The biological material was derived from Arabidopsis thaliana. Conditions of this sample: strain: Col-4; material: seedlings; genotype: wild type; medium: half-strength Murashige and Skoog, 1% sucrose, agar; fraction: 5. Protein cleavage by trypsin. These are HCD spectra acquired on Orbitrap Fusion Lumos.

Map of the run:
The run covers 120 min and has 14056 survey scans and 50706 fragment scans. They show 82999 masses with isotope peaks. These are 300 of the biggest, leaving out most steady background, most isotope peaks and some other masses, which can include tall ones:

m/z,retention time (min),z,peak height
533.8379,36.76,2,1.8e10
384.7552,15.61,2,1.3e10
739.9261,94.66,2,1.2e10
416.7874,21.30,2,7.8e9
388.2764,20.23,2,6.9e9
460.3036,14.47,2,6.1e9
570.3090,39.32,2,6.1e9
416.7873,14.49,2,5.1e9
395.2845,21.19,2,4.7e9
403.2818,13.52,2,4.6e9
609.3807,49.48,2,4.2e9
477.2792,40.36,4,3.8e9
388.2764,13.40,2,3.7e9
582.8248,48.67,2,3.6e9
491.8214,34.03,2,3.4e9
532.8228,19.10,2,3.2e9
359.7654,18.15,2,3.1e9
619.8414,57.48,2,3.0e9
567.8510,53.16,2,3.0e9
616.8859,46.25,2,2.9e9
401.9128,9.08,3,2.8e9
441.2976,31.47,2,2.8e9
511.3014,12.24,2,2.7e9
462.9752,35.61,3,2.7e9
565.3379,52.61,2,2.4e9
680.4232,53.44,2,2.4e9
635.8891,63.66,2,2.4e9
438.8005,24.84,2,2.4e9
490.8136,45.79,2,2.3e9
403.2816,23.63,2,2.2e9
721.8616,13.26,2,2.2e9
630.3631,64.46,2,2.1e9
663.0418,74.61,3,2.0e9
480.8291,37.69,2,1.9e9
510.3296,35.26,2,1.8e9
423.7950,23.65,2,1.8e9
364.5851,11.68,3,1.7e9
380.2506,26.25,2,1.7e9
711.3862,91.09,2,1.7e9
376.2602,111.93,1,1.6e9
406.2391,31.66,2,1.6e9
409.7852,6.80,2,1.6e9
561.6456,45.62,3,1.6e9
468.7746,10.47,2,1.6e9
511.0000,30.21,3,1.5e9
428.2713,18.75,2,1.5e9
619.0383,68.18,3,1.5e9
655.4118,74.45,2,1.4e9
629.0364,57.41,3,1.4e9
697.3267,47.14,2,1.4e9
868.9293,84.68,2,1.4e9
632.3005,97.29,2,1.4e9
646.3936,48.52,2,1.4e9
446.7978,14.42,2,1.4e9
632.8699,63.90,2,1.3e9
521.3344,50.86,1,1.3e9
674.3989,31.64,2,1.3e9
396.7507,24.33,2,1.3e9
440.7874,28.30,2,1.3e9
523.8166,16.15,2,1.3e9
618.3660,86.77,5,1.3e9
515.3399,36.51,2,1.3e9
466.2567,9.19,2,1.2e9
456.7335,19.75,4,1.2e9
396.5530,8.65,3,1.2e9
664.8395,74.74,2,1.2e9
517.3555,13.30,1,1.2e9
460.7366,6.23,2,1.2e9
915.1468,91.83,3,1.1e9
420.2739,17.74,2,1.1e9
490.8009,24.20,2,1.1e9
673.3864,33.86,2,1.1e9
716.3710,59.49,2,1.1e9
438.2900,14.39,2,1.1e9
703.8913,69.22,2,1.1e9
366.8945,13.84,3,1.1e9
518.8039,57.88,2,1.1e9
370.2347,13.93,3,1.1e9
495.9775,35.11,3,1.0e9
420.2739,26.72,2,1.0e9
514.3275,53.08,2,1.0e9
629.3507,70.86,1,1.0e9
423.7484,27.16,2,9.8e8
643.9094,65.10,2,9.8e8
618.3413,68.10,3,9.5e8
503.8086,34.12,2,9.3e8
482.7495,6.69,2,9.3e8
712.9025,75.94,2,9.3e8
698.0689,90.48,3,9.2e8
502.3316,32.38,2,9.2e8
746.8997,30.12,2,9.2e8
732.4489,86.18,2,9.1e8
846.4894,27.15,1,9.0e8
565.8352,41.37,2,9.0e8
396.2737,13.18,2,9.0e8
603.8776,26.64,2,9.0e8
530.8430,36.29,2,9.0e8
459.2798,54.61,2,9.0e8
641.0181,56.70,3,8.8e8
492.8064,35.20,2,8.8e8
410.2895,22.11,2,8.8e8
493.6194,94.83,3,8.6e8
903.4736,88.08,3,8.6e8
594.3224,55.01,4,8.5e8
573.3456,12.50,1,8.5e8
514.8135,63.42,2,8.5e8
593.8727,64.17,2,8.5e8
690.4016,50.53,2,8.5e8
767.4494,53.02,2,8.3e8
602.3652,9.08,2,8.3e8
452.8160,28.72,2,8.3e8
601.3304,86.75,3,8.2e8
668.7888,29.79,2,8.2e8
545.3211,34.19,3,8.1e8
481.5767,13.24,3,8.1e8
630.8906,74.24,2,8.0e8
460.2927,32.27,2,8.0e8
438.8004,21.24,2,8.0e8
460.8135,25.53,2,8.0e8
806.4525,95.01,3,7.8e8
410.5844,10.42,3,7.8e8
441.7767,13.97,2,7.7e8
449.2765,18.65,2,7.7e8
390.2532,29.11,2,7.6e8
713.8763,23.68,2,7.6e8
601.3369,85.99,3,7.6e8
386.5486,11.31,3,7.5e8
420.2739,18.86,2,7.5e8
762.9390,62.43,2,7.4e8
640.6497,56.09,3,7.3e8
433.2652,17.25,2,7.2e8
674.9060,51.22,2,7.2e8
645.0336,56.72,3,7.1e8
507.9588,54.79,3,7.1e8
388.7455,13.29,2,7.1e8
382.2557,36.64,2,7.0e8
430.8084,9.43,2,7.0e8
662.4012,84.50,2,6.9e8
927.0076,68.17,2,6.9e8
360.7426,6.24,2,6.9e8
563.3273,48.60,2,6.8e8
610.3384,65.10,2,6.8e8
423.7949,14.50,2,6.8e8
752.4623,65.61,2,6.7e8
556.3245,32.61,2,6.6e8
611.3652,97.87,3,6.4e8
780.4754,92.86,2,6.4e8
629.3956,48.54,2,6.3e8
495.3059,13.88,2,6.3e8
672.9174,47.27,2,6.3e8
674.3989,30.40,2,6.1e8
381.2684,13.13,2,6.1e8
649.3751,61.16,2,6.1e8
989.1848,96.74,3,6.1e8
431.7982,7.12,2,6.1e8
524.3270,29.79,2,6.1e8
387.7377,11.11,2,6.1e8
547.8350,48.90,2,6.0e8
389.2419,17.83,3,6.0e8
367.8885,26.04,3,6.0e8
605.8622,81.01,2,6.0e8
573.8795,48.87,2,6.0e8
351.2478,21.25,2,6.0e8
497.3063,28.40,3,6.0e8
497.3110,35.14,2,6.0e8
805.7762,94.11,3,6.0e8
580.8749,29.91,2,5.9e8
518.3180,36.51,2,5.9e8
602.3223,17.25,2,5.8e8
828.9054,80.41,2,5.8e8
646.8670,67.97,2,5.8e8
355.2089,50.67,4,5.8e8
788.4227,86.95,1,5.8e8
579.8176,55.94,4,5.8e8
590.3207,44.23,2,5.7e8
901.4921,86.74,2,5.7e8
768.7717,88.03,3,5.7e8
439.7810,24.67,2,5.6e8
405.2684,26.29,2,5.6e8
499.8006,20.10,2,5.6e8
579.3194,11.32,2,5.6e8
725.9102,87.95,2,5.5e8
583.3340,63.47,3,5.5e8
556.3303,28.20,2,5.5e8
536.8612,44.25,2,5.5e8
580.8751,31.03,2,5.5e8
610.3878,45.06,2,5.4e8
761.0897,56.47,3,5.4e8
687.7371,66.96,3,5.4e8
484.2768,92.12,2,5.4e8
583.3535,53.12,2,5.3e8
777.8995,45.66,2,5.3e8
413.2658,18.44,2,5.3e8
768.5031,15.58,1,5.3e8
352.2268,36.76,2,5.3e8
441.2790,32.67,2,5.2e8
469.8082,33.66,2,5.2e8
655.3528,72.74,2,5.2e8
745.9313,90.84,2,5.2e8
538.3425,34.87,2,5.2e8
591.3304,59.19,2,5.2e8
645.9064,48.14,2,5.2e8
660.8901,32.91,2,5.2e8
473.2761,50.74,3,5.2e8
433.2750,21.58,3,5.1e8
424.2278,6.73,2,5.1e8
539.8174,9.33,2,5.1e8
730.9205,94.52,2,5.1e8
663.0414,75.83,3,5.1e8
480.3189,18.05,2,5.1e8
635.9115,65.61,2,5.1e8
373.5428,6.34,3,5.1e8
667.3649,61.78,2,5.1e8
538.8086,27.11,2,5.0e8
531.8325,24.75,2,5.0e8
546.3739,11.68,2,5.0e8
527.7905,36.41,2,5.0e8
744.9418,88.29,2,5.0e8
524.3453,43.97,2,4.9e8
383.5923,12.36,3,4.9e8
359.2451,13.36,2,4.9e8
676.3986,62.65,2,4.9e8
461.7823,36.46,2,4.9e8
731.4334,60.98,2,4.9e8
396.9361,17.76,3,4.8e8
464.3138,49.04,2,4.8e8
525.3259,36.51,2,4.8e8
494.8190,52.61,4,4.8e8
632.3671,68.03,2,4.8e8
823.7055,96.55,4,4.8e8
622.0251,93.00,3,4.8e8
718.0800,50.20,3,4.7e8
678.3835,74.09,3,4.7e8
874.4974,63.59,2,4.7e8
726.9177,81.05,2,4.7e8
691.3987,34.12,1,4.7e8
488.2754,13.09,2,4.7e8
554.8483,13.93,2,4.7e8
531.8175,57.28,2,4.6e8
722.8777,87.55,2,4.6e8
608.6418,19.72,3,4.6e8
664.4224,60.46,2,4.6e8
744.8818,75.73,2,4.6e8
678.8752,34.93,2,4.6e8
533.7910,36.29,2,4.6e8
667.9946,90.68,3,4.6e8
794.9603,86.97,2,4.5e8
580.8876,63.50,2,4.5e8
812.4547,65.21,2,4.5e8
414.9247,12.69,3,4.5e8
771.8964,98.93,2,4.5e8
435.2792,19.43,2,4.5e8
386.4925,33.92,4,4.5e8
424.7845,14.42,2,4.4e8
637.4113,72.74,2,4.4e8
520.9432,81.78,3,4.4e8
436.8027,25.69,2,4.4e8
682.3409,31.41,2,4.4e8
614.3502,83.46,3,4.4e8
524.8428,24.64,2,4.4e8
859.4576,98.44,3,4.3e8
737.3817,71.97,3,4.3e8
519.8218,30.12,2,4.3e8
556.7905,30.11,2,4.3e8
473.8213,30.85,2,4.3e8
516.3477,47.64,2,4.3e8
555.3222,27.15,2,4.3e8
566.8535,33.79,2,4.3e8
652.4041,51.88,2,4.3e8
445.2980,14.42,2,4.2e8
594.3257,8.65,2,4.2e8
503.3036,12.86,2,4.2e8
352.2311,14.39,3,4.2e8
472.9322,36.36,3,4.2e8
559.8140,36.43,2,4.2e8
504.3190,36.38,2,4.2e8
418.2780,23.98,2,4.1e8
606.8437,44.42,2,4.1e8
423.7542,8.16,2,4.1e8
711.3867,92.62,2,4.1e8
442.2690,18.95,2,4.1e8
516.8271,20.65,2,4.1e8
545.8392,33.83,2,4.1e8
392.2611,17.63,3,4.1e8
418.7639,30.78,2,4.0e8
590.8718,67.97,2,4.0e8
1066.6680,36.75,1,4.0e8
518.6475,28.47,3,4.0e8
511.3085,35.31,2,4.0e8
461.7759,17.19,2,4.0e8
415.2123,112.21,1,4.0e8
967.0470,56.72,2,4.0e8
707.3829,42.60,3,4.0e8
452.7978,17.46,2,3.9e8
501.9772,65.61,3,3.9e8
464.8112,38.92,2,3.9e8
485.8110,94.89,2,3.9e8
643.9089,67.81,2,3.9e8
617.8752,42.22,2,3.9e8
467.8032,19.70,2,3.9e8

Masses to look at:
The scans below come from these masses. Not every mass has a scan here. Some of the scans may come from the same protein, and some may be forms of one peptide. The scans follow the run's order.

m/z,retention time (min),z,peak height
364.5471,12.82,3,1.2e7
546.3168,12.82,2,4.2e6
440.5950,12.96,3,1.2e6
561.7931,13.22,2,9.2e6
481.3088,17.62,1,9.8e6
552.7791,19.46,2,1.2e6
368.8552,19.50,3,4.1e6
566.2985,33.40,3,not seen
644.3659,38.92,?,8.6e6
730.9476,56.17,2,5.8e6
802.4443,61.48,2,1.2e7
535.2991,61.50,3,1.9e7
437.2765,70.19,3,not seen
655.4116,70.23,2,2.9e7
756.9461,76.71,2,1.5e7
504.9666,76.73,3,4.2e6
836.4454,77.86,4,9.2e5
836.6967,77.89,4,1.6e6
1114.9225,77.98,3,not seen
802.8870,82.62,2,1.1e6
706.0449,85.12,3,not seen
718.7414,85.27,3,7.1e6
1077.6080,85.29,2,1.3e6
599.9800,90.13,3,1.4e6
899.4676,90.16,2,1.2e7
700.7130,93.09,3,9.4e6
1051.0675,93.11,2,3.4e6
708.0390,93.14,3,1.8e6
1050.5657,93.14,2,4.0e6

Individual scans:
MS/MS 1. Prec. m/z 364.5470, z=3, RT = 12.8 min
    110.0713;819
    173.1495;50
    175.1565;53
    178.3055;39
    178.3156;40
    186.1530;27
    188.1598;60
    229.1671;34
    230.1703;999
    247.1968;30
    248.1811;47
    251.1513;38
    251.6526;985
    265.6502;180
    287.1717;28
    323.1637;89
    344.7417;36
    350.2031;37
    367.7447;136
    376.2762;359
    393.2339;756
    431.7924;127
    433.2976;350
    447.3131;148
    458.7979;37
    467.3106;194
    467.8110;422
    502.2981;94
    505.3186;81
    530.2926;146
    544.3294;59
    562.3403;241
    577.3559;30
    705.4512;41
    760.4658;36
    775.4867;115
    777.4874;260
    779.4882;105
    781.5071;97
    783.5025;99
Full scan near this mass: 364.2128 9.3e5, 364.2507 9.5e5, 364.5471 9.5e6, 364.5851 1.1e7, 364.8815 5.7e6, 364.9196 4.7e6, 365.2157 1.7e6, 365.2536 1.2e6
Marked peaks:
376.28: y1 +K[TMT6plex]
433.30: y2 +G
562.34: y3 +E
530.29: b4
544.33: y3-H2O
230.17: tag ion
ID: [Acetyl]-FIQVEGK[TMT6plex] (prob. 0.90)
From: RAB GTPase homolog A2D (RABA2D, A0A1P8B9N4)

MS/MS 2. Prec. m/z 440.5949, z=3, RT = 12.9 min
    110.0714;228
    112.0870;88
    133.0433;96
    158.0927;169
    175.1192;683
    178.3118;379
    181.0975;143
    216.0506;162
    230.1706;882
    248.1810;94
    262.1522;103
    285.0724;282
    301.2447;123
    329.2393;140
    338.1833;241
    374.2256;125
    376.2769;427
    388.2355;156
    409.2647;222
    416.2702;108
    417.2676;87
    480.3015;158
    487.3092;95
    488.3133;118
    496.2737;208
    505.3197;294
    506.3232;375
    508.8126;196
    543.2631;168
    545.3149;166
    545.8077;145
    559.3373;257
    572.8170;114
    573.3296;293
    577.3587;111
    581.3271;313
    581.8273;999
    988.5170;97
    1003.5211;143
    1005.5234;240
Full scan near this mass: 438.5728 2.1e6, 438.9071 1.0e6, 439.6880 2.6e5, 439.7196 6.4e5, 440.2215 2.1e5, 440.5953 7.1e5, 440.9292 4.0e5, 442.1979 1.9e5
Marked peaks:
175.12: y1 +R
181.10: y3^2+ +GE
388.24: y5^2+ +GK[TMT6plex]
496.27: y7^2+ +SE
329.24: b1 +[TMT6plex]-V
416.27: b2 +S
545.31: b3 +E
480.30: b5^2+ +GK[TMT6plex]
508.81: b6^2+ +G
573.33: b7^2+ +E
158.09: y1-NH3
301.24: a1
112.09: imm. R-NH3
230.17: tag ion
ID: [TMT6plex]-VSEGK[TMT6plex]GER (prob. 0.99)
From: Indole glucosinolate O-methyltransferase 4 (IGMT4, Q9LPU8)

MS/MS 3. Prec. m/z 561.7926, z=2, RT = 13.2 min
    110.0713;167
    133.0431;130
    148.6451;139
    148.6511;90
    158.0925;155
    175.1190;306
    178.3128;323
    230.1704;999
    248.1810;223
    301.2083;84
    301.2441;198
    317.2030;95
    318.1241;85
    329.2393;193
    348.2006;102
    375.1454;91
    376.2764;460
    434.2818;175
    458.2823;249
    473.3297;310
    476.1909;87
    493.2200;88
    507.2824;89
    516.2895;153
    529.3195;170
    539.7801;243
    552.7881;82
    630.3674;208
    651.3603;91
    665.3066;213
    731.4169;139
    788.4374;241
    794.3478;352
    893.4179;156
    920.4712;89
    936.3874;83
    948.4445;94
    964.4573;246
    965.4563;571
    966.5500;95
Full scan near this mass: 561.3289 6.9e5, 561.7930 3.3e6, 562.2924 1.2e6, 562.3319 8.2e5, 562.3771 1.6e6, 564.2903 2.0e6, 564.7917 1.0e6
Marked peaks:
175.12: y1 +R
493.22: y4 +TGC[Carbamidomethyl]
665.31: y6 +AT
794.35: y7 +E
329.24: b1 +[TMT6plex]-V
458.28: b2 +E
529.32: b3 +A
630.37: b4 +T
731.42: b5 +T
788.44: b6 +G
158.09: y1-NH3
318.12: y2-NH3
375.15: y3-NH3
476.19: y4-NH3
301.24: a1
552.79: parent-H2O^2+
133.04: imm. C(cam)
230.17: tag ion
ID: [TMT6plex]-VEATTGC[Carbamidomethyl]R (prob. 0.99)
From: KH domain-containing protein At2g38610 (At2g38610, Q9ZVI3) (or a close relative)

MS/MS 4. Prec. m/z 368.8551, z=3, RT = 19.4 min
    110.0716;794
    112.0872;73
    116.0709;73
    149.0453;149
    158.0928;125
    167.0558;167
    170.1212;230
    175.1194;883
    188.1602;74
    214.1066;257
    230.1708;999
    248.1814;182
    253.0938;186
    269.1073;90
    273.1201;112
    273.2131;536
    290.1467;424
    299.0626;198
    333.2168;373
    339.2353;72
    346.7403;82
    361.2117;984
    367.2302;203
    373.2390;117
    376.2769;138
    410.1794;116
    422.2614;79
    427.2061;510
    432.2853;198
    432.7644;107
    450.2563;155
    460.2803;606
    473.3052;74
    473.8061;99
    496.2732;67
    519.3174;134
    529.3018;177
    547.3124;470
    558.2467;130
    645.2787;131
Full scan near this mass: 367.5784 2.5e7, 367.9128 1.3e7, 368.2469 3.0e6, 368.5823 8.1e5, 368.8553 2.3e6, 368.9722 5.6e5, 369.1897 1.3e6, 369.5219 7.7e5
Marked peaks:
175.12: y1 +R
290.15: y2 +D
427.21: y3 +H
214.11: y3^2+
558.25: y4 +M
645.28: y5 +S
361.21: b1 +[TMT6plex]-M
460.28: b2 +V
547.31: b3 +S
158.09: y1-NH3
273.12: y2-NH3
410.18: y3-NH3
529.30: b3-H2O
333.22: a1
432.29: a2
519.32: a3
253.09: HD internal
269.11: MH internal
110.07: imm. H
112.09: imm. R-NH3
230.17: tag ion
ID: [TMT6plex]-MVSMHDR (prob. 0.99)
From: Protein LURP-one-related 15 (At5g01750, Q9LZX1)

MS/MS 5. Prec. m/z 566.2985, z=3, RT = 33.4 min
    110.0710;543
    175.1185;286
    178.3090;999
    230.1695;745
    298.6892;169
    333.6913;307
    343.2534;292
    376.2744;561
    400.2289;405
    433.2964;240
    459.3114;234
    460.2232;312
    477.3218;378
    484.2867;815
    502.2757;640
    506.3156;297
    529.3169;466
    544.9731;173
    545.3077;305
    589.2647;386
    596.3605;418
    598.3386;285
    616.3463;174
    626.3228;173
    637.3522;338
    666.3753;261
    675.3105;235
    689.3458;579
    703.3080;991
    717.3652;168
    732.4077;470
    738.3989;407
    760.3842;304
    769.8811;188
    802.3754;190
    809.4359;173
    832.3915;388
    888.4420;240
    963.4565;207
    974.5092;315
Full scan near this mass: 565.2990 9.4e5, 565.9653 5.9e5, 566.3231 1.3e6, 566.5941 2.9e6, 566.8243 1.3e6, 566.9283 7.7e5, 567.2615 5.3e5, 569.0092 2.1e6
Marked peaks:
376.27: y1 +K[TMT6plex]
477.32: y2 +T
637.35: y3 +C[Carbamidomethyl]
738.40: y4 +T
809.44: y5 +A
529.32: b3 +[TMT6plex]-ELG
689.35: b4 +C[Carbamidomethyl]
760.38: b5 +A
888.44: b6 +Q
459.31: y2-H2O
230.17: tag ion
ID: [TMT6plex]-ELGC[Carbamidomethyl]AQATC[Carbamidomethyl]TK[TMT6plex] (prob. 0.98)
From: hypothetical protein (At5g66590, A0A5S9YHU9)

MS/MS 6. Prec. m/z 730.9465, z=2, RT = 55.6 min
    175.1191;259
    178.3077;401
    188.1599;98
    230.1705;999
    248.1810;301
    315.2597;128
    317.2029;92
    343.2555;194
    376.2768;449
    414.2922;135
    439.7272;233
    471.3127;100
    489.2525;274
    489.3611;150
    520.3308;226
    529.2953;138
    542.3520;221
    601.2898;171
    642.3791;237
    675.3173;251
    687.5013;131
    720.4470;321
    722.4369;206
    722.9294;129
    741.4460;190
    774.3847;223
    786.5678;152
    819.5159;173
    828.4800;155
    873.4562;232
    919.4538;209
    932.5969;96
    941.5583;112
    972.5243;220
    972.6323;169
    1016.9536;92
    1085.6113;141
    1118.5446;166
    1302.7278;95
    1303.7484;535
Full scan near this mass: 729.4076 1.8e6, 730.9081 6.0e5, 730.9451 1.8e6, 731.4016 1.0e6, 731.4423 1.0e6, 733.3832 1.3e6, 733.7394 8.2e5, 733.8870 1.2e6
Marked peaks:
376.28: y1 +K[TMT6plex]
520.33: y3 +GS
720.45: y5 +SL
819.52: y6 +V
932.60: y7 +L
529.30: b3 +[TMT6plex]-GNQ
642.38: b4 +L
741.45: b5 +V
828.48: b6 +S
941.56: b7 +L
1085.61: b9 +GS
722.44: parent-NH3^2+
230.17: tag ion
ID: [TMT6plex]-GNQLVSLGSK[TMT6plex] (prob. 0.99)
From: Glutathione S-transferase F7 (GSTF7, Q9SRY5)

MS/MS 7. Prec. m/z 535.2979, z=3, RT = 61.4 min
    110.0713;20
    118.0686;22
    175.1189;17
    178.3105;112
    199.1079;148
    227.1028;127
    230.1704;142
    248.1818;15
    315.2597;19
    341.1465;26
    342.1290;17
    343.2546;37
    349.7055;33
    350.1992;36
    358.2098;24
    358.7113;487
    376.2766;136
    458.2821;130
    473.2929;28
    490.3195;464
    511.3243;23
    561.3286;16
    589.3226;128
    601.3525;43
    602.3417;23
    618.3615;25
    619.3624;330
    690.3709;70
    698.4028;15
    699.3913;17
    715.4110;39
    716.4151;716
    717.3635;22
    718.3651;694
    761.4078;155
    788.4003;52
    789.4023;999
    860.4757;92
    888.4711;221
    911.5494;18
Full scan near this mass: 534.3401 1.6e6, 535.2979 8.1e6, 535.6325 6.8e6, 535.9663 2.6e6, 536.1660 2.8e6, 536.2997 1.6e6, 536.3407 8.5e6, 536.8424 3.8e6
Marked peaks:
376.28: y1 +K[TMT6plex]
490.32: y2 +N
619.36: y3 +E
716.42: y4 +P
358.71: y4^2+
343.25: b1 +[TMT6plex]-L
458.28: b2 +D
589.32: b3 +M
718.37: b4 +E
789.40: b5 +A
888.47: b6 +V
473.29: y2-NH3
601.35: y3-H2O
602.34: y3-NH3
698.40: y4-H2O
699.39: y4-NH3
349.71: y4-H2O^2+
350.20: y4-NH3^2+
315.26: a1
561.33: a3
690.37: a4
761.41: a5
860.48: a6
199.11: PE-CO internal
227.10: PE internal
341.15: PEN internal
230.17: tag ion
ID: [TMT6plex]-LDMEAVPENK[TMT6plex] (prob. 0.99)
From: Aldose 1-epimerase (At3g17940, A0A384KAZ8)

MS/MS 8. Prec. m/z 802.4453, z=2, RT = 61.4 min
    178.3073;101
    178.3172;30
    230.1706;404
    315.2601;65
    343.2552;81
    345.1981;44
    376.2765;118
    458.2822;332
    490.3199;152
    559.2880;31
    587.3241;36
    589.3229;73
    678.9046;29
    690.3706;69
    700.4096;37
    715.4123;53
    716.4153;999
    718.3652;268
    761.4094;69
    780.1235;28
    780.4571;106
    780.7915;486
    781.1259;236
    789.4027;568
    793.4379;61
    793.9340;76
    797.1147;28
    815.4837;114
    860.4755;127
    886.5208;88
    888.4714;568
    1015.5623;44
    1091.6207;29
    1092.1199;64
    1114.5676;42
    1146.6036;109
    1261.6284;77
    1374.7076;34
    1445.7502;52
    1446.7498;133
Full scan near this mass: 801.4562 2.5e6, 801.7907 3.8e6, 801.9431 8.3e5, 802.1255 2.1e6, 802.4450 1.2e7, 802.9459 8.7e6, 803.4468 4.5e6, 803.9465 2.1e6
The same neutral mass as scan 7, at another charge and at about the same time. Shared peaks include scan 7's b2, b3, b4, b5, b6, y1, y2 and y4.
Marked peaks:
376.28: y1 +K[TMT6plex]
490.32: y2 +N
716.42: y4 +PE
815.48: y5 +V
886.52: y6 +A
1015.56: y7 +E
1146.60: y8 +M
1261.63: y9 +D
343.26: b1 +[TMT6plex]-L
458.28: b2 +D
589.32: b3 +M
718.37: b4 +E
789.40: b5 +A
888.47: b6 +V
1114.57: b8 +PE
315.26: a1
690.37: a4
761.41: a5
860.48: a6
793.44: parent-H2O^2+
793.93: parent-NH3^2+
230.17: tag ion
ID: [TMT6plex]-LDMEAVPENK[TMT6plex] (prob. 0.99)
From: Aldose 1-epimerase (At3g17940, A0A384KAZ8)

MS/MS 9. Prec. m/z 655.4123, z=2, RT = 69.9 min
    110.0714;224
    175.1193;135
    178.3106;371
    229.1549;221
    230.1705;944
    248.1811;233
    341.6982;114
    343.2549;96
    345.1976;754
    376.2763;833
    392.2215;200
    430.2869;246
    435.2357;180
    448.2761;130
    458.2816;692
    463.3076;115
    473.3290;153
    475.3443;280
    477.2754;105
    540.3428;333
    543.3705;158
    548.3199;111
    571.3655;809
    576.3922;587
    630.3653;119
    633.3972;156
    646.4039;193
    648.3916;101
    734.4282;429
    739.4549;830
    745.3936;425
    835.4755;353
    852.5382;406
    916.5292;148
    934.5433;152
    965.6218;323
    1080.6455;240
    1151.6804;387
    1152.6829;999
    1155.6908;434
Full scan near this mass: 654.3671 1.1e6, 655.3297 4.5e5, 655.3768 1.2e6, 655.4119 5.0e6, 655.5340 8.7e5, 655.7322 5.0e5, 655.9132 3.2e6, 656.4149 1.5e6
Marked peaks:
376.28: y1 +K[TMT6plex]
475.34: y2 +V
576.39: y3 +T
739.45: y4 +Y
852.54: y5 +L
965.62: y6 +L
345.20: b1 +[TMT6plex]-D
458.28: b2 +L
571.37: b3 +L
734.43: b4 +Y
835.48: b5 +T
934.54: b6 +V
916.53: b6-H2O
430.29: a2
543.37: a3
646.40: parent-H2O^2+
230.17: tag ion
ID: [TMT6plex]-DLLYTVK[TMT6plex] (prob. 0.99)
From: Protein LURP-one-related 15 (At5g01750, Q9LZX1) (or a close relative)

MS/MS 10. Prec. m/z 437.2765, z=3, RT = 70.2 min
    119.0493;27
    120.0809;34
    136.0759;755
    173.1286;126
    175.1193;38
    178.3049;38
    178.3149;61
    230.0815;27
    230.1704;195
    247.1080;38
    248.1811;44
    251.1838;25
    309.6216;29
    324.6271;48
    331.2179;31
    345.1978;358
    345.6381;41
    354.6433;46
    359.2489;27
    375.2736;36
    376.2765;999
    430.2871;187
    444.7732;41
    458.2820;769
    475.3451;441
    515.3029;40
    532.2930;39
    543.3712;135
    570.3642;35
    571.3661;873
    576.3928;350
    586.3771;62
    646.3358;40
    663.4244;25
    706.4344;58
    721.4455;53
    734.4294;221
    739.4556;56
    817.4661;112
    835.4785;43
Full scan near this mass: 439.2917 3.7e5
Same neutral mass as scan 9, at another charge and at about the same time. The peaks in common include scan 9's b2, b3, b4, b5, y1, y2, y3 and y4.
Marked peaks:
376.28: y1 +K[TMT6plex]
475.35: y2 +V
576.39: y3 +T
739.46: y4 +Y
345.20: b1 +[TMT6plex]-D
458.28: b2 +L
571.37: b3 +L
734.43: b4 +Y
835.48: b5 +T
359.25: y1-NH3
721.45: y4-H2O
817.47: b5-H2O
430.29: a2
543.37: a3
706.43: a4
136.08: imm. Y
230.17: tag ion
ID: [TMT6plex]-DLLYTVK[TMT6plex] (prob. 0.99)
From: Protein LURP-one-related 15 (At5g01750, Q9LZX1) (or a close relative)

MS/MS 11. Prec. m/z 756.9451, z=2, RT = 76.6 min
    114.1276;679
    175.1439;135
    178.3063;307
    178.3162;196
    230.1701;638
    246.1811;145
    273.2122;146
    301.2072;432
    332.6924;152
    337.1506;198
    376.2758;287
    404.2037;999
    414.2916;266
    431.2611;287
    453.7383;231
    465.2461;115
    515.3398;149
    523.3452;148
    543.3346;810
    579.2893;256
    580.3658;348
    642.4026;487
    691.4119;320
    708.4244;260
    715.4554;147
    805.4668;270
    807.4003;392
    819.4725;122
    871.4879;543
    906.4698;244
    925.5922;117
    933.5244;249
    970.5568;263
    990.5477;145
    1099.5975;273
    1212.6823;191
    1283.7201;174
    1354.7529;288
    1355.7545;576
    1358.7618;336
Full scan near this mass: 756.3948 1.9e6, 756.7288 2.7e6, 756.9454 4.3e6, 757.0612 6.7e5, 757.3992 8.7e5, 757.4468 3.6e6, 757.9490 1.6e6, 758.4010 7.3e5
Marked peaks:
376.28: y1 +K[TMT6plex]
523.35: y2 +F
580.37: y3 +G
708.42: y4 +Q
871.49: y5 +Y
970.56: y6 +V
1099.60: y7 +E
1212.68: y8 +L
301.21: b1 +[TMT6plex]-A
414.29: b2 +L
543.33: b3 +E
642.40: b4 +V
805.47: b5 +Y
933.52: b6 +Q
990.55: b7 +G
273.21: a1
515.34: a3
230.17: tag ion
ID: [TMT6plex]-ALEVYQGFK[TMT6plex] (prob. 0.99)
From: Indole glucosinolate O-methyltransferase 4 (IGMT4, Q9LPU8) (or a close relative)

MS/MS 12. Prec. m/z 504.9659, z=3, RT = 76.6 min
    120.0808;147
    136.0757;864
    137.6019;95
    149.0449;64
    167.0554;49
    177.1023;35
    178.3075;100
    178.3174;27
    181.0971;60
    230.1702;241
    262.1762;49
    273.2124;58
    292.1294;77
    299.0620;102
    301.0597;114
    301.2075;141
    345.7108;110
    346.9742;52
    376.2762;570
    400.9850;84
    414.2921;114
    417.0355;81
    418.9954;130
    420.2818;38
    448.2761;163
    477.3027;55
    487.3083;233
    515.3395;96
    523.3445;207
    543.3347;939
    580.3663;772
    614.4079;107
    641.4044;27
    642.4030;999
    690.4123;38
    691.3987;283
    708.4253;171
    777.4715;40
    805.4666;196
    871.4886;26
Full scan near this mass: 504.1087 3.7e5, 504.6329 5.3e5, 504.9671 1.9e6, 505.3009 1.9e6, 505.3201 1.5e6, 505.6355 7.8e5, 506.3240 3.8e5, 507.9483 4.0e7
The same neutral mass as scan 11, in a different charge state and at about the same time. The peaks in common include scan 11's b3, b4, b5, y1, y2, y3, y4 and y5.
Marked peaks:
376.28: y1 +K[TMT6plex]
523.34: y2 +F
262.18: y2^2+
580.37: y3 +G
708.43: y4 +Q
871.49: y5 +Y
301.21: b1 +[TMT6plex]-A
414.29: b2 +L
543.33: b3 +E
642.40: b4 +V
805.47: b5 +Y
690.41: y4-H2O
691.40: y4-NH3
273.21: a1
515.34: a3
614.41: a4
777.47: a5
292.13: YQ internal
120.08: imm. F
136.08: imm. Y
230.17: tag ion
ID: [TMT6plex]-ALEVYQGFK[TMT6plex] (prob. 0.99)
From: Indole glucosinolate O-methyltransferase 4 (IGMT4, Q9LPU8) (or a close relative)

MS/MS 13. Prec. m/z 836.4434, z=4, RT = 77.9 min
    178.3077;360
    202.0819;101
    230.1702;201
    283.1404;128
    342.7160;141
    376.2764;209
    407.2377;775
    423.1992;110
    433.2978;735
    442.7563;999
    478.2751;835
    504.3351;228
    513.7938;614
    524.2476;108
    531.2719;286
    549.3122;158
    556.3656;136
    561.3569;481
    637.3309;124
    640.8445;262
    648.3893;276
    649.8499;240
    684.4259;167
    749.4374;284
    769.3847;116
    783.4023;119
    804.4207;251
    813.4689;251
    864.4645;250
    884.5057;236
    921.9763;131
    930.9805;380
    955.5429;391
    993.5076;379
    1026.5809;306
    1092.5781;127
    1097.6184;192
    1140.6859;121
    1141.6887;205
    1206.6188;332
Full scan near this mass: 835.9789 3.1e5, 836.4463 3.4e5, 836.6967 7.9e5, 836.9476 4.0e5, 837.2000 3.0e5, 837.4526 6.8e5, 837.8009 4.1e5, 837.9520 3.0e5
Marked peaks:
376.28: y1 +K[TMT6plex]
433.30: y2 +G
504.34: y3 +A
561.36: y4 +G
648.39: y5 +S
749.44: y6 +T
864.46: y7 +D
993.51: y8 +E
1092.58: y9 +V
1206.62: y10 +N
930.98: y17^2+
556.37: b4
684.43: b5 +Q
813.47: b6 +E
884.51: b7 +A
955.54: b8 +A
1026.58: b9 +A
1097.62: b10 +A
921.98: y17-H2O^2+
202.08: NS internal
283.14: PGQ internal
230.17: tag ion
ID: [TMT6plex]-ALAAQEAAAANSAIPGQGTTINVEDTSGAGK[TMT6plex] (prob. 0.99)
From: RAB GTPase homolog A2D (RABA2D, A0A1P8B9N4)

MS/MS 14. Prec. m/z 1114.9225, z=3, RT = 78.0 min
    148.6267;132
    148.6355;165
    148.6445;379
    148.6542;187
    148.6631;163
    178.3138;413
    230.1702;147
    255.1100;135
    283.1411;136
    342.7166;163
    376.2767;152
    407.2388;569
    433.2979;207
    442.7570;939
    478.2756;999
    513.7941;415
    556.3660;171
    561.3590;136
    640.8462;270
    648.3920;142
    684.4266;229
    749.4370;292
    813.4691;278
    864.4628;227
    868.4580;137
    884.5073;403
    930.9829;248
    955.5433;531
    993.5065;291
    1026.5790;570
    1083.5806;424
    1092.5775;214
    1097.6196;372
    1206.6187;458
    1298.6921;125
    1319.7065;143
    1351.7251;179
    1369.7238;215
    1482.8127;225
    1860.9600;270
Same neutral mass as scan 13, in a different charge state and at about the same time. The peaks in common include scan 13's y4, y5, y6, y7, y8, y9, y10 and y17^2+.
Marked peaks:
376.28: y1 +K[TMT6plex]
433.30: y2 +G
561.36: y4 +GA
648.39: y5 +S
749.44: y6 +T
864.46: y7 +D
993.51: y8 +E
1092.58: y9 +V
1206.62: y10 +N
1319.71: y11 +I
1860.96: y17
930.98: y17^2+
556.37: b4
684.43: b5 +Q
813.47: b6 +E
884.51: b7 +A
955.54: b8 +A
1026.58: b9 +A
1097.62: b10 +A
1298.69: b12 +NS
1369.72: b13 +A
1482.81: b14 +I
1351.73: b13-H2O
283.14: PGQ internal
230.17: tag ion
ID: [TMT6plex]-ALAAQEAAAANSAIPGQGTTINVEDTSGAGK[TMT6plex] (prob. 0.99)
From: RAB GTPase homolog A2D (RABA2D, A0A1P8B9N4)

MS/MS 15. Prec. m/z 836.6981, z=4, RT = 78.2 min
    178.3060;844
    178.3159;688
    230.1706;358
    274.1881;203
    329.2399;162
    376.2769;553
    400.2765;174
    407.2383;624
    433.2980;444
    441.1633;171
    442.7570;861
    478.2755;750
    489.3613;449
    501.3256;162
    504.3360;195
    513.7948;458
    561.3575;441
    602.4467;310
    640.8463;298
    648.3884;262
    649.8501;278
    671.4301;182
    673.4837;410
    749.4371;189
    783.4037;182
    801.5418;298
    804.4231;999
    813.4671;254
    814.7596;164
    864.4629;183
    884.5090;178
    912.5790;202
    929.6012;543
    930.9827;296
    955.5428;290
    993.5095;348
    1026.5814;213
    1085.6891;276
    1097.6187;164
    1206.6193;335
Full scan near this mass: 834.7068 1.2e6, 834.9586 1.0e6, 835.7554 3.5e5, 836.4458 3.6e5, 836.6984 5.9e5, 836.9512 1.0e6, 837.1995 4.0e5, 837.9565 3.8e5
Marked peaks:
376.28: y1 +K[TMT6plex]
433.30: y2 +G
504.34: y3 +A
561.36: y4 +G
648.39: y5 +S
749.44: y6 +T
864.46: y7 +D
993.51: y8 +E
1206.62: y10 +NV
930.98: y17^2+
813.47: b6
884.51: b7 +A
955.54: b8 +A
1026.58: b9 +A
1097.62: b10 +A
230.17: tag ion
ID: [TMT6plex]-ALAAQEAAAANSAIPGQGTTINVEDTSGAGK[TMT6plex] picked at isotope +1 (prob. 0.99)
From: RAB GTPase homolog A2D (RABA2D, A0A1P8B9N4)

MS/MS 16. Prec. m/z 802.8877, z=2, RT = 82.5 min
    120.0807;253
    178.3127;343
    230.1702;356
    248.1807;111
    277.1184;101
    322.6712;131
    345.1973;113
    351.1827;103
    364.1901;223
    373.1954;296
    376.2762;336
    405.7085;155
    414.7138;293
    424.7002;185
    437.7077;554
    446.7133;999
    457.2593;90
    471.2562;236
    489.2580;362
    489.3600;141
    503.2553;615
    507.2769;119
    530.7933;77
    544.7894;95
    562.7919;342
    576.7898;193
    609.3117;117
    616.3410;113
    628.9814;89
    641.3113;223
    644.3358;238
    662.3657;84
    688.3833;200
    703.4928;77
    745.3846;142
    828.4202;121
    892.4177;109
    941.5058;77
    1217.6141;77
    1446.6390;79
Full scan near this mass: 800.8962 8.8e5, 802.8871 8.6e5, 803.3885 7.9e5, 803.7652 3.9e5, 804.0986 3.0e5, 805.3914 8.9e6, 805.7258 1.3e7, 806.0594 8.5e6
Marked peaks:
507.28: b2 +[TMT6plex]-YN
644.34: b3 +H
745.38: b4 +T
892.42: b5 +M[Oxidation]
446.71: b5^2+
503.26: b6^2+ +L
576.79: b7^2+ +F
641.31: b8^2+ +E
828.42: b5-CH4SO
437.71: b5-H2O^2+
941.51: b6-CH4SO
1217.61: b8-CH4SO
616.34: a3
277.12: FE internal
120.08: imm. F
230.17: tag ion
ID: [TMT6plex]-YNHTM[Oxidation]LFEFSA (prob. 0.98)
From: Aldose 1-epimerase (At3g17940, A0A384KAZ8)

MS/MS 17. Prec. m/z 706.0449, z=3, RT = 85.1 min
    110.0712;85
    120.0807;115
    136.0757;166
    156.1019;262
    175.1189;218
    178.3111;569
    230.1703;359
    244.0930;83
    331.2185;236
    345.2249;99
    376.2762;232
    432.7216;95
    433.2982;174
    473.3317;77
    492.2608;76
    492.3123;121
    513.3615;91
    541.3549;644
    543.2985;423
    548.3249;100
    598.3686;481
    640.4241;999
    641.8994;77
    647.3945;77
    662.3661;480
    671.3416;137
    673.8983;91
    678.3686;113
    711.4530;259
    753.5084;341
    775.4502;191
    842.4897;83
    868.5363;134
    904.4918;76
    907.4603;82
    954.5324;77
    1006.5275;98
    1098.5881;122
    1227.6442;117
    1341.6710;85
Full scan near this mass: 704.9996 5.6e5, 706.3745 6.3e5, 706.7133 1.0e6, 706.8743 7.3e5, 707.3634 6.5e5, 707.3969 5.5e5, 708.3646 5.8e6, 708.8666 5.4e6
Marked peaks:
175.12: y1 +R
345.22: y3 +AV
492.26: y4 +M[Oxidation]
662.37: y6 +GL
775.45: y7 +L
904.49: y8 +E
331.22: b1 +[TMT6plex]-T
541.35: b3 +PI
640.42: b4 +V
753.51: b5 +I
868.54: b6 +D
1098.59: b8 +DD
1341.67: b10 +NE
598.37: y6-CH4SO
711.45: y7-CH4SO
954.53: y9-CH4SO
513.36: a3
244.09: NE internal
230.17: tag ion
ID: [TMT6plex]-TPIVIDDDNELGLM[Oxidation]AVR (prob. 0.99)
From: Indole glucosinolate O-methyltransferase 4 (IGMT4, Q9LPU8)

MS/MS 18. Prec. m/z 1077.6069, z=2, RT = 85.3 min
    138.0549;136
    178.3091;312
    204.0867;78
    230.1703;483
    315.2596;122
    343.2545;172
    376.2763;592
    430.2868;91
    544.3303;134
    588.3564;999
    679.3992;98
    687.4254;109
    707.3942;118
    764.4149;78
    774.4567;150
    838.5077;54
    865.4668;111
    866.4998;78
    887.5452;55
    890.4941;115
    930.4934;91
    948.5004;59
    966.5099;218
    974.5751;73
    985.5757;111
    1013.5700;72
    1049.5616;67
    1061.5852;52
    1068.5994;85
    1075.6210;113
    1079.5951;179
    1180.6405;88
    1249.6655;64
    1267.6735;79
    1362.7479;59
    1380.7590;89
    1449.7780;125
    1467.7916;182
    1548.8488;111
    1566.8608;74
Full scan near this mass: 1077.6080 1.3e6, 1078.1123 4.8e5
Marked peaks:
376.28: y1 +K[TMT6plex]
588.36: y3 +PD
687.43: y4 +V
774.46: y5 +S
887.55: y6 +L
974.58: y7 +S
1075.62: y8 +T
343.25: b1 +[TMT6plex]-I
430.29: b2 +S
544.33: b3 +N
707.39: b4 +Y
764.41: b5 +G
865.47: b6 +T
966.51: b7 +T
1079.60: b8 +I
1180.64: b9 +T
1267.67: b10 +S
1380.76: b11 +L
1467.79: b12 +S
1566.86: b13 +V
948.50: b7-H2O
1061.59: b8-H2O
1249.67: b10-H2O
1362.75: b11-H2O
1449.78: b12-H2O
1548.85: b13-H2O
315.26: a1
679.40: a4
1068.60: parent-H2O^2+
230.17: tag ion
ID: [TMT6plex]-ISNYGTTITSLSVPDK[TMT6plex] (prob. 0.99)
From: Aldose 1-epimerase (At3g17940, A0A384KAZ8)

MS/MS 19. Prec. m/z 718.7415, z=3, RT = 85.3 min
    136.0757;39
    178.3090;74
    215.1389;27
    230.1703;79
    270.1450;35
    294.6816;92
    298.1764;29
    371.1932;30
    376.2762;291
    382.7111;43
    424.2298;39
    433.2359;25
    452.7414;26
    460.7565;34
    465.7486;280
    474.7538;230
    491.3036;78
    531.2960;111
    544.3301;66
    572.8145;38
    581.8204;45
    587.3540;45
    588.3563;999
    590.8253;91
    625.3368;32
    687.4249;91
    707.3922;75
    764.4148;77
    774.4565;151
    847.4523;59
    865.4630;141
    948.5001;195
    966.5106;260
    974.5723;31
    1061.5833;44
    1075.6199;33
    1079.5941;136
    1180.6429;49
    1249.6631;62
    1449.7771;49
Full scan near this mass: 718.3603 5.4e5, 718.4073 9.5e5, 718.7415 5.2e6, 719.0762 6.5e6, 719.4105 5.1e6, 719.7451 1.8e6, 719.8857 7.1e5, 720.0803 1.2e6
The same neutral mass as scan 18, at another charge and at about the same time. Recurring here: that scan's b8, b9, y1, y3, y4, y5, y7 and y8.
Marked peaks:
376.28: y1 +K[TMT6plex]
491.30: y2 +D
588.36: y3 +P
294.68: y3^2+
687.42: y4 +V
774.46: y5 +S
974.57: y7 +SL
1075.62: y8 +T
544.33: b3 +[TMT6plex]-ISN
707.39: b4 +Y
764.41: b5 +G
865.46: b6 +T
966.51: b7 +T
1079.59: b8 +I
1180.64: b9 +T
847.45: b6-H2O
948.50: b7-H2O
1061.58: b8-H2O
1249.66: b10-H2O
1449.78: b12-H2O
215.14: TI internal
136.08: imm. Y
230.17: tag ion
ID: [TMT6plex]-ISNYGTTITSLSVPDK[TMT6plex] (prob. 0.99)
From: Aldose 1-epimerase (At3g17940, A0A384KAZ8)

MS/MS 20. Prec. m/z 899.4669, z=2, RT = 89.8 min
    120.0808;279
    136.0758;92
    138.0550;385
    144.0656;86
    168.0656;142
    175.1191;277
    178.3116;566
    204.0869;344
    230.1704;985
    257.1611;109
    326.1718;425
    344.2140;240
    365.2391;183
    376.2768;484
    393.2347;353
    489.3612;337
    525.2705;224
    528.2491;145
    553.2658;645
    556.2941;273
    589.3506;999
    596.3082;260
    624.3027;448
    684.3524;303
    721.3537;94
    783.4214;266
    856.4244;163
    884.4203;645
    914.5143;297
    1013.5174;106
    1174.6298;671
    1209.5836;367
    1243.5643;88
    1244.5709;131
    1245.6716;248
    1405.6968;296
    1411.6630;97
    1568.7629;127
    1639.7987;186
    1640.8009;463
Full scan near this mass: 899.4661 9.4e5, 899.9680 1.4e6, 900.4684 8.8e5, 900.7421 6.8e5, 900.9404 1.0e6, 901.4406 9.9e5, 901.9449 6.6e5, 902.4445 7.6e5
Marked peaks:
175.12: y1 +R
589.35: y5
914.51: y8 +PID
1174.63: y10 +PY
1245.67: y11 +A
1405.70: y12 +C[Carbamidomethyl]
393.23: b1 +[TMT6plex]-Y
553.27: b2 +C[Carbamidomethyl]
624.30: b3 +A
721.35: b4 +P
884.42: b5 +Y
1209.58: b8 +PID
1411.66: b10 +MA
257.16: y2-NH3
365.24: a1
525.27: a2
596.31: a3
856.42: a5
326.17: PID internal
528.25: PIDMA internal
136.08: imm. Y
230.17: tag ion
ID: [TMT6plex]-YC[Carbamidomethyl]APYPIDMAIVR (prob. 0.99)
From: Protein LURP-one-related 15 (At5g01750, Q9LZX1)

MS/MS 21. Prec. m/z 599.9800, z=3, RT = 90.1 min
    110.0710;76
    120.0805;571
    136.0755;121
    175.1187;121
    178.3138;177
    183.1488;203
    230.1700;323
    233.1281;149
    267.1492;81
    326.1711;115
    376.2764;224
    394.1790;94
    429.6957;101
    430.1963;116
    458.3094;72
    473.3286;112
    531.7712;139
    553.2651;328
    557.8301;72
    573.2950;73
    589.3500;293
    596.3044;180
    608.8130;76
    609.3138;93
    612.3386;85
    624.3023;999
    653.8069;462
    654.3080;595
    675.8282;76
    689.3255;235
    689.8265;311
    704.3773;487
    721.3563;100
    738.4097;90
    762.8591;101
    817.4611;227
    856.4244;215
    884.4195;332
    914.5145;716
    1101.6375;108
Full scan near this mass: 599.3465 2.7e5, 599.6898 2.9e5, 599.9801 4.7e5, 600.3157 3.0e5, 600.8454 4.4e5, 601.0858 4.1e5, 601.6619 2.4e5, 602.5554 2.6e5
The same neutral mass as scan 20, at another charge and at about the same time. The peaks in common include scan 20's b2, b3, b4, b5, y1, y5 and y8.
Marked peaks:
175.12: y1 +R
458.31: y4 +AIV
589.35: y5 +M
704.38: y6 +D
817.46: y7 +I
914.51: y8 +P
553.27: b2 +[TMT6plex]-YC[Carbamidomethyl]
624.30: b3 +A
721.36: b4 +P
884.42: b5 +Y
596.30: a3
856.42: a5
326.17: PID internal
136.08: imm. Y
230.17: tag ion
ID: [TMT6plex]-YC[Carbamidomethyl]APYPIDMAIVR (prob. 0.99)
From: Protein LURP-one-related 15 (At5g01750, Q9LZX1)

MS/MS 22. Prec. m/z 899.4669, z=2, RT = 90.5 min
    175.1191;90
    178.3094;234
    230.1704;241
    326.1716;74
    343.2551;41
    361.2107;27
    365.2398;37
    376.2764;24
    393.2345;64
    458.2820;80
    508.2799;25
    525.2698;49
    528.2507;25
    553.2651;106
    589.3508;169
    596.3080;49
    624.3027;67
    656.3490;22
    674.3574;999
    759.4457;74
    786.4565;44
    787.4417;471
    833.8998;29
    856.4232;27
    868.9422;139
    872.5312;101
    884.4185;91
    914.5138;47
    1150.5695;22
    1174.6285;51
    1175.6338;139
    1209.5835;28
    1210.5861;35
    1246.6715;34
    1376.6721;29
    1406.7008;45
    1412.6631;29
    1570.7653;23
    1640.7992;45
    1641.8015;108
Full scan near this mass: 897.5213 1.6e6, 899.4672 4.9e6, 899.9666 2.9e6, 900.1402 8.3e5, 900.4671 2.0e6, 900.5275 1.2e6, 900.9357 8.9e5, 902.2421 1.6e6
Same precursor as scan 20. Recurring here: scan 20's b2, b3, b5, b8, y1, y5, y8 and y10.
Marked peaks:
175.12: y1 +R
589.35: y5
914.51: y8 +PID
1174.63: y10 +PY
393.23: b1 +[TMT6plex]-Y
553.27: b2 +C[Carbamidomethyl]
624.30: b3 +A
884.42: b5 +PY
1209.58: b8 +PID
365.24: a1
525.27: a2
596.31: a3
856.42: a5
326.17: PID internal
528.25: PIDMA internal
230.17: tag ion
1210.59: b8 isotope
ID: [TMT6plex]-YC[Carbamidomethyl]APYPIDMAIVR (prob. 0.99)
From: Protein LURP-one-related 15 (At5g01750, Q9LZX1)

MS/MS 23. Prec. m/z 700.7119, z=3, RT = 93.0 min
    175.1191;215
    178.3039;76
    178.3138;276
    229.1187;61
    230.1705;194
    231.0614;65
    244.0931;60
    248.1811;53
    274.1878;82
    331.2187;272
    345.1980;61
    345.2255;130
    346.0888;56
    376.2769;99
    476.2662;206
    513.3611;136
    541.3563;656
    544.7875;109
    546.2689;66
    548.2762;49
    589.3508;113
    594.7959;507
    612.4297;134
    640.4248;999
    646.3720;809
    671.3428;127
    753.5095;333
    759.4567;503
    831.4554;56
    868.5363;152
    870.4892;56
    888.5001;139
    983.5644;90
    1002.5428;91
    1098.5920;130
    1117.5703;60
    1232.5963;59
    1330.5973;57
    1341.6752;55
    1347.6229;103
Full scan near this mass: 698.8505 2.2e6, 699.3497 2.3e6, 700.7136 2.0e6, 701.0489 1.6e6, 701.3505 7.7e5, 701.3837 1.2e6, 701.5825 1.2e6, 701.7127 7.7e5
Compared with scan 17, this peptide measures about 16.00 Da lighter. The peaks in common include that scan's b3, b4, b5, b6, b8, b10, y1 and y3. Moved by the same mass: that scan's y4 to 476.27, y6 to 646.37, y7 to 759.46, y8 to 888.50.
Marked peaks:
175.12: y1 +R
274.19: y2 +V
345.23: y3 +A
476.27: y4 +M
589.35: y5 +L
646.37: y6 +G
759.46: y7 +L
888.50: y8 +E
1002.54: y9 +N
1117.57: y10 +D
1232.60: y11 +D
1347.62: y12 +D
331.22: b1 +[TMT6plex]-T
541.36: b3 +PI
640.42: b4 +V
753.51: b5 +I
868.54: b6 +D
983.56: b7 +D
1098.59: b8 +D
1341.68: b10 +NE
870.49: y8-H2O
1330.60: y12-NH3
513.36: a3
612.43: a4
229.12: ID internal
231.06: DD internal
244.09: NE internal
346.09: DDD internal
230.17: tag ion
ID: [TMT6plex]-TPIVIDDDNELGLMAVR (prob. 0.99)
From: Indole glucosinolate O-methyltransferase 4 (IGMT4, Q9LPU8)

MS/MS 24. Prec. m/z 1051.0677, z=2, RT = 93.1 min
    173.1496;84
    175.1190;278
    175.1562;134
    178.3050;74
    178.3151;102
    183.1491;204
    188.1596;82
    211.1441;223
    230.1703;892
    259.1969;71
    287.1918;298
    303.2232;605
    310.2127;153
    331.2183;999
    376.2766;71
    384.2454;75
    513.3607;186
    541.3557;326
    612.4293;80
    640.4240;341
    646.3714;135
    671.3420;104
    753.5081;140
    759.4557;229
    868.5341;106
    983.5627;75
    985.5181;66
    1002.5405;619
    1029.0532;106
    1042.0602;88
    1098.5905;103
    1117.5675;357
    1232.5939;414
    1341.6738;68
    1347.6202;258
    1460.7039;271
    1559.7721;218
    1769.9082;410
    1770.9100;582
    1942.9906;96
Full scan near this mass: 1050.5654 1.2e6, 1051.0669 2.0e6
Marked peaks:
175.12: y1 +R
646.37: y6
759.46: y7 +L
1002.54: y9 +NE
1117.57: y10 +D
1232.59: y11 +D
1347.62: y12 +D
1460.70: y13 +I
1559.77: y14 +V
1769.91: y16 +PI
331.22: b1 +[TMT6plex]-T
541.36: b3 +PI
640.42: b4 +V
753.51: b5 +I
868.53: b6 +D
983.56: b7 +D
1098.59: b8 +D
1341.67: b10 +NE
985.52: y9-NH3
303.22: a1
513.36: a3
612.43: a4
1042.06: parent-NH3^2+
183.15: PI-CO internal
211.14: PI internal
310.21: PIV internal
230.17: tag ion
1770.91: y16 isotope
ID: [TMT6plex]-TPIVIDDDNELGLMAVR picked at isotope +1 (prob. 0.99)
From: Indole glucosinolate O-methyltransferase 4 (IGMT4, Q9LPU8)

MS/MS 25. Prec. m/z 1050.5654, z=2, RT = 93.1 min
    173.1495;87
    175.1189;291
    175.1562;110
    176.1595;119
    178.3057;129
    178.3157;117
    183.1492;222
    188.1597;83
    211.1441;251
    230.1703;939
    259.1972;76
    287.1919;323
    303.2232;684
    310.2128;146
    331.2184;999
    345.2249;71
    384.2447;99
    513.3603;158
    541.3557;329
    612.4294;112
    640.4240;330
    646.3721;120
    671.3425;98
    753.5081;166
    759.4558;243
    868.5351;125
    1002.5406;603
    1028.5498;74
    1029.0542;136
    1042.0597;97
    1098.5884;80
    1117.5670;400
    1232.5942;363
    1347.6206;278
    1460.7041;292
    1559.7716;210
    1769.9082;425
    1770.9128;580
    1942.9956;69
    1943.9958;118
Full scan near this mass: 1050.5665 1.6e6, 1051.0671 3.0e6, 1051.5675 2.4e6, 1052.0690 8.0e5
Same neutral mass as scan 23, at another charge and at about the same time. Recurring here: scan 23's y1, y3, y6, y7, y9, y10, y11 and y12.
Marked peaks:
175.12: y1 +R
345.22: y3 +AV
646.37: y6 +GLM
759.46: y7 +L
1002.54: y9 +NE
1117.57: y10 +D
1232.59: y11 +D
1347.62: y12 +D
1460.70: y13 +I
1559.77: y14 +V
1769.91: y16 +PI
331.22: b1 +[TMT6plex]-T
541.36: b3 +PI
640.42: b4 +V
753.51: b5 +I
868.54: b6 +D
1098.59: b8 +DD
303.22: a1
513.36: a3
612.43: a4
1042.06: parent-NH3^2+
183.15: PI-CO internal
211.14: PI internal
310.21: PIV internal
230.17: tag ion
1770.91: y16 isotope
ID: [TMT6plex]-TPIVIDDDNELGLMAVR (prob. 0.99)
From: Indole glucosinolate O-methyltransferase 4 (IGMT4, Q9LPU8)

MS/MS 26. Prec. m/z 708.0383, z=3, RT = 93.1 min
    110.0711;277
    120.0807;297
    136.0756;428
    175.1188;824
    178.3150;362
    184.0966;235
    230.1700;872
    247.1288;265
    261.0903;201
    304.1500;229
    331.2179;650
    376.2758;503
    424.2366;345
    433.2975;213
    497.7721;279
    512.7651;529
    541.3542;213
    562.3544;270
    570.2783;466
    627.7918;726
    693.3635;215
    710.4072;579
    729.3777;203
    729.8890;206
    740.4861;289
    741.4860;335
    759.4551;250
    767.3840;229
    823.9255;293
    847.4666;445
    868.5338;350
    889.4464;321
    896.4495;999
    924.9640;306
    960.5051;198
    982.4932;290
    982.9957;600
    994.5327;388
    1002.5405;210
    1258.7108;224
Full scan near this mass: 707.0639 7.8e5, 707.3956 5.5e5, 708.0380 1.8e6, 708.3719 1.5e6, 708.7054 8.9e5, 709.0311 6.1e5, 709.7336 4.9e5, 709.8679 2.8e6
Marked peaks:
175.12: y1 +R
759.46: y7
1002.54: y9 +NE
627.79: y11^2+ +D[Cation:Na]D
896.45: y16^2+
331.22: b1 +[TMT6plex]-T
541.35: b3 +PI
868.53: b6 +VID
230.17: tag ion
ID: [TMT6plex]-TPIVIDDDNELGLMAVR with a sodium ion in place of a proton (+21.982 Da) (unlocalised) (prob. 0.40)
From: Indole glucosinolate O-methyltransferase 4 (IGMT4, Q9LPU8), if the peptide is right

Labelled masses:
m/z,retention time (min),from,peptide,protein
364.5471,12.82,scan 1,[Acetyl]-FIQVEGK[TMT6plex],RABA2D
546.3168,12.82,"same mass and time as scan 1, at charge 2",[Acetyl]-FIQVEGK[TMT6plex],RABA2D
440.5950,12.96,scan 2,[TMT6plex]-VSEGK[TMT6plex]GER,IGMT4
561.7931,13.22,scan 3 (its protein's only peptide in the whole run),[TMT6plex]-VEATTGC[Carbamidomethyl]R,At2g38610 (or a close relative) (rests on one peptide)
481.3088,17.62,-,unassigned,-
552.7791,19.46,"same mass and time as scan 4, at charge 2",[TMT6plex]-MVSMHDR,At5g01750
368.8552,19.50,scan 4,[TMT6plex]-MVSMHDR,At5g01750
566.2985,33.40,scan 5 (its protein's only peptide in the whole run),[TMT6plex]-ELGC[Carbamidomethyl]AQATC[Carbamidomethyl]TK[TMT6plex],hypothetical protein (A0A5S9YHU9) (rests on one peptide)
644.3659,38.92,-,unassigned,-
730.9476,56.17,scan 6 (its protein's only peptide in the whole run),[TMT6plex]-GNQLVSLGSK[TMT6plex],GSTF7 (rests on one peptide)
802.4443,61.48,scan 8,[TMT6plex]-LDMEAVPENK[TMT6plex],Aldose 1-epimerase (A0A384KAZ8)
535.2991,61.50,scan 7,[TMT6plex]-LDMEAVPENK[TMT6plex],Aldose 1-epimerase (A0A384KAZ8)
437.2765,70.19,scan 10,[TMT6plex]-DLLYTVK[TMT6plex],At5g01750 (or a close relative)
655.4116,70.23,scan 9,[TMT6plex]-DLLYTVK[TMT6plex],At5g01750 (or a close relative)
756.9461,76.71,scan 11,[TMT6plex]-ALEVYQGFK[TMT6plex],IGMT4 (or a close relative)
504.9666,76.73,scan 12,[TMT6plex]-ALEVYQGFK[TMT6plex],IGMT4 (or a close relative)
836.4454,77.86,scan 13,[TMT6plex]-ALAAQEAAAANSAIPGQGTTINVEDTSGAGK[TMT6plex],RABA2D
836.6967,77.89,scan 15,[TMT6plex]-ALAAQEAAAANSAIPGQGTTINVEDTSGAGK[TMT6plex] picked at isotope +1,RABA2D
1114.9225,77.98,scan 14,[TMT6plex]-ALAAQEAAAANSAIPGQGTTINVEDTSGAGK[TMT6plex],RABA2D
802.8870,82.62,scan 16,[TMT6plex]-YNHTM[Oxidation]LFEFSA,Aldose 1-epimerase (A0A384KAZ8)
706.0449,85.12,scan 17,[TMT6plex]-TPIVIDDDNELGLM[Oxidation]AVR,IGMT4
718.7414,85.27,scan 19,[TMT6plex]-ISNYGTTITSLSVPDK[TMT6plex],Aldose 1-epimerase (A0A384KAZ8)
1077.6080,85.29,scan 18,[TMT6plex]-ISNYGTTITSLSVPDK[TMT6plex],Aldose 1-epimerase (A0A384KAZ8)
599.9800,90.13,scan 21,[TMT6plex]-YC[Carbamidomethyl]APYPIDMAIVR,At5g01750
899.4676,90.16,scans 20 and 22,[TMT6plex]-YC[Carbamidomethyl]APYPIDMAIVR,At5g01750
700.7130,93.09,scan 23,[TMT6plex]-TPIVIDDDNELGLMAVR,IGMT4
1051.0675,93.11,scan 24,[TMT6plex]-TPIVIDDDNELGLMAVR picked at isotope +1,IGMT4
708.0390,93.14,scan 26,"[TMT6plex]-TPIVIDDDNELGLMAVR, carrying a sodium ion in place of a proton (+21.982 Da) at an undetermined site (only a guess)","IGMT4, if the peptide is right"
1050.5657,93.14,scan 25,[TMT6plex]-TPIVIDDDNELGLMAVR,IGMT4

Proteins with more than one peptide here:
- Scans 1, 13, 14 and 15: 2 peptides of RAB GTPase homolog A2D (RABA2D, A0A1P8B9N4). These scans cover residues 2-8 and 130-160 of its 166 residues.
- Scans 2, 11, 12, 17, 23, 24 and 25: 3 peptides of Indole glucosinolate O-methyltransferase 4 (IGMT4, Q9LPU8). These scans cover residues 15-31, 105-112 and 200-208 of its 373 residues. 1 of the peptides could also come from a close relative. Scan 26 may belong here too.
- Scans 4, 9, 10, 20, 21 and 22: 3 peptides of Protein LURP-one-related 15 (At5g01750, Q9LZX1). These scans cover residues 32-44, 95-101 and 114-120 of its 217 residues. 1 of the peptides could also come from a close relative.
- Scans 7, 8, 16, 18 and 19: 3 peptides of Aldose 1-epimerase (At3g17940, A0A384KAZ8). These scans cover residues 23-38, 156-165 and 331-341 of its 341 residues.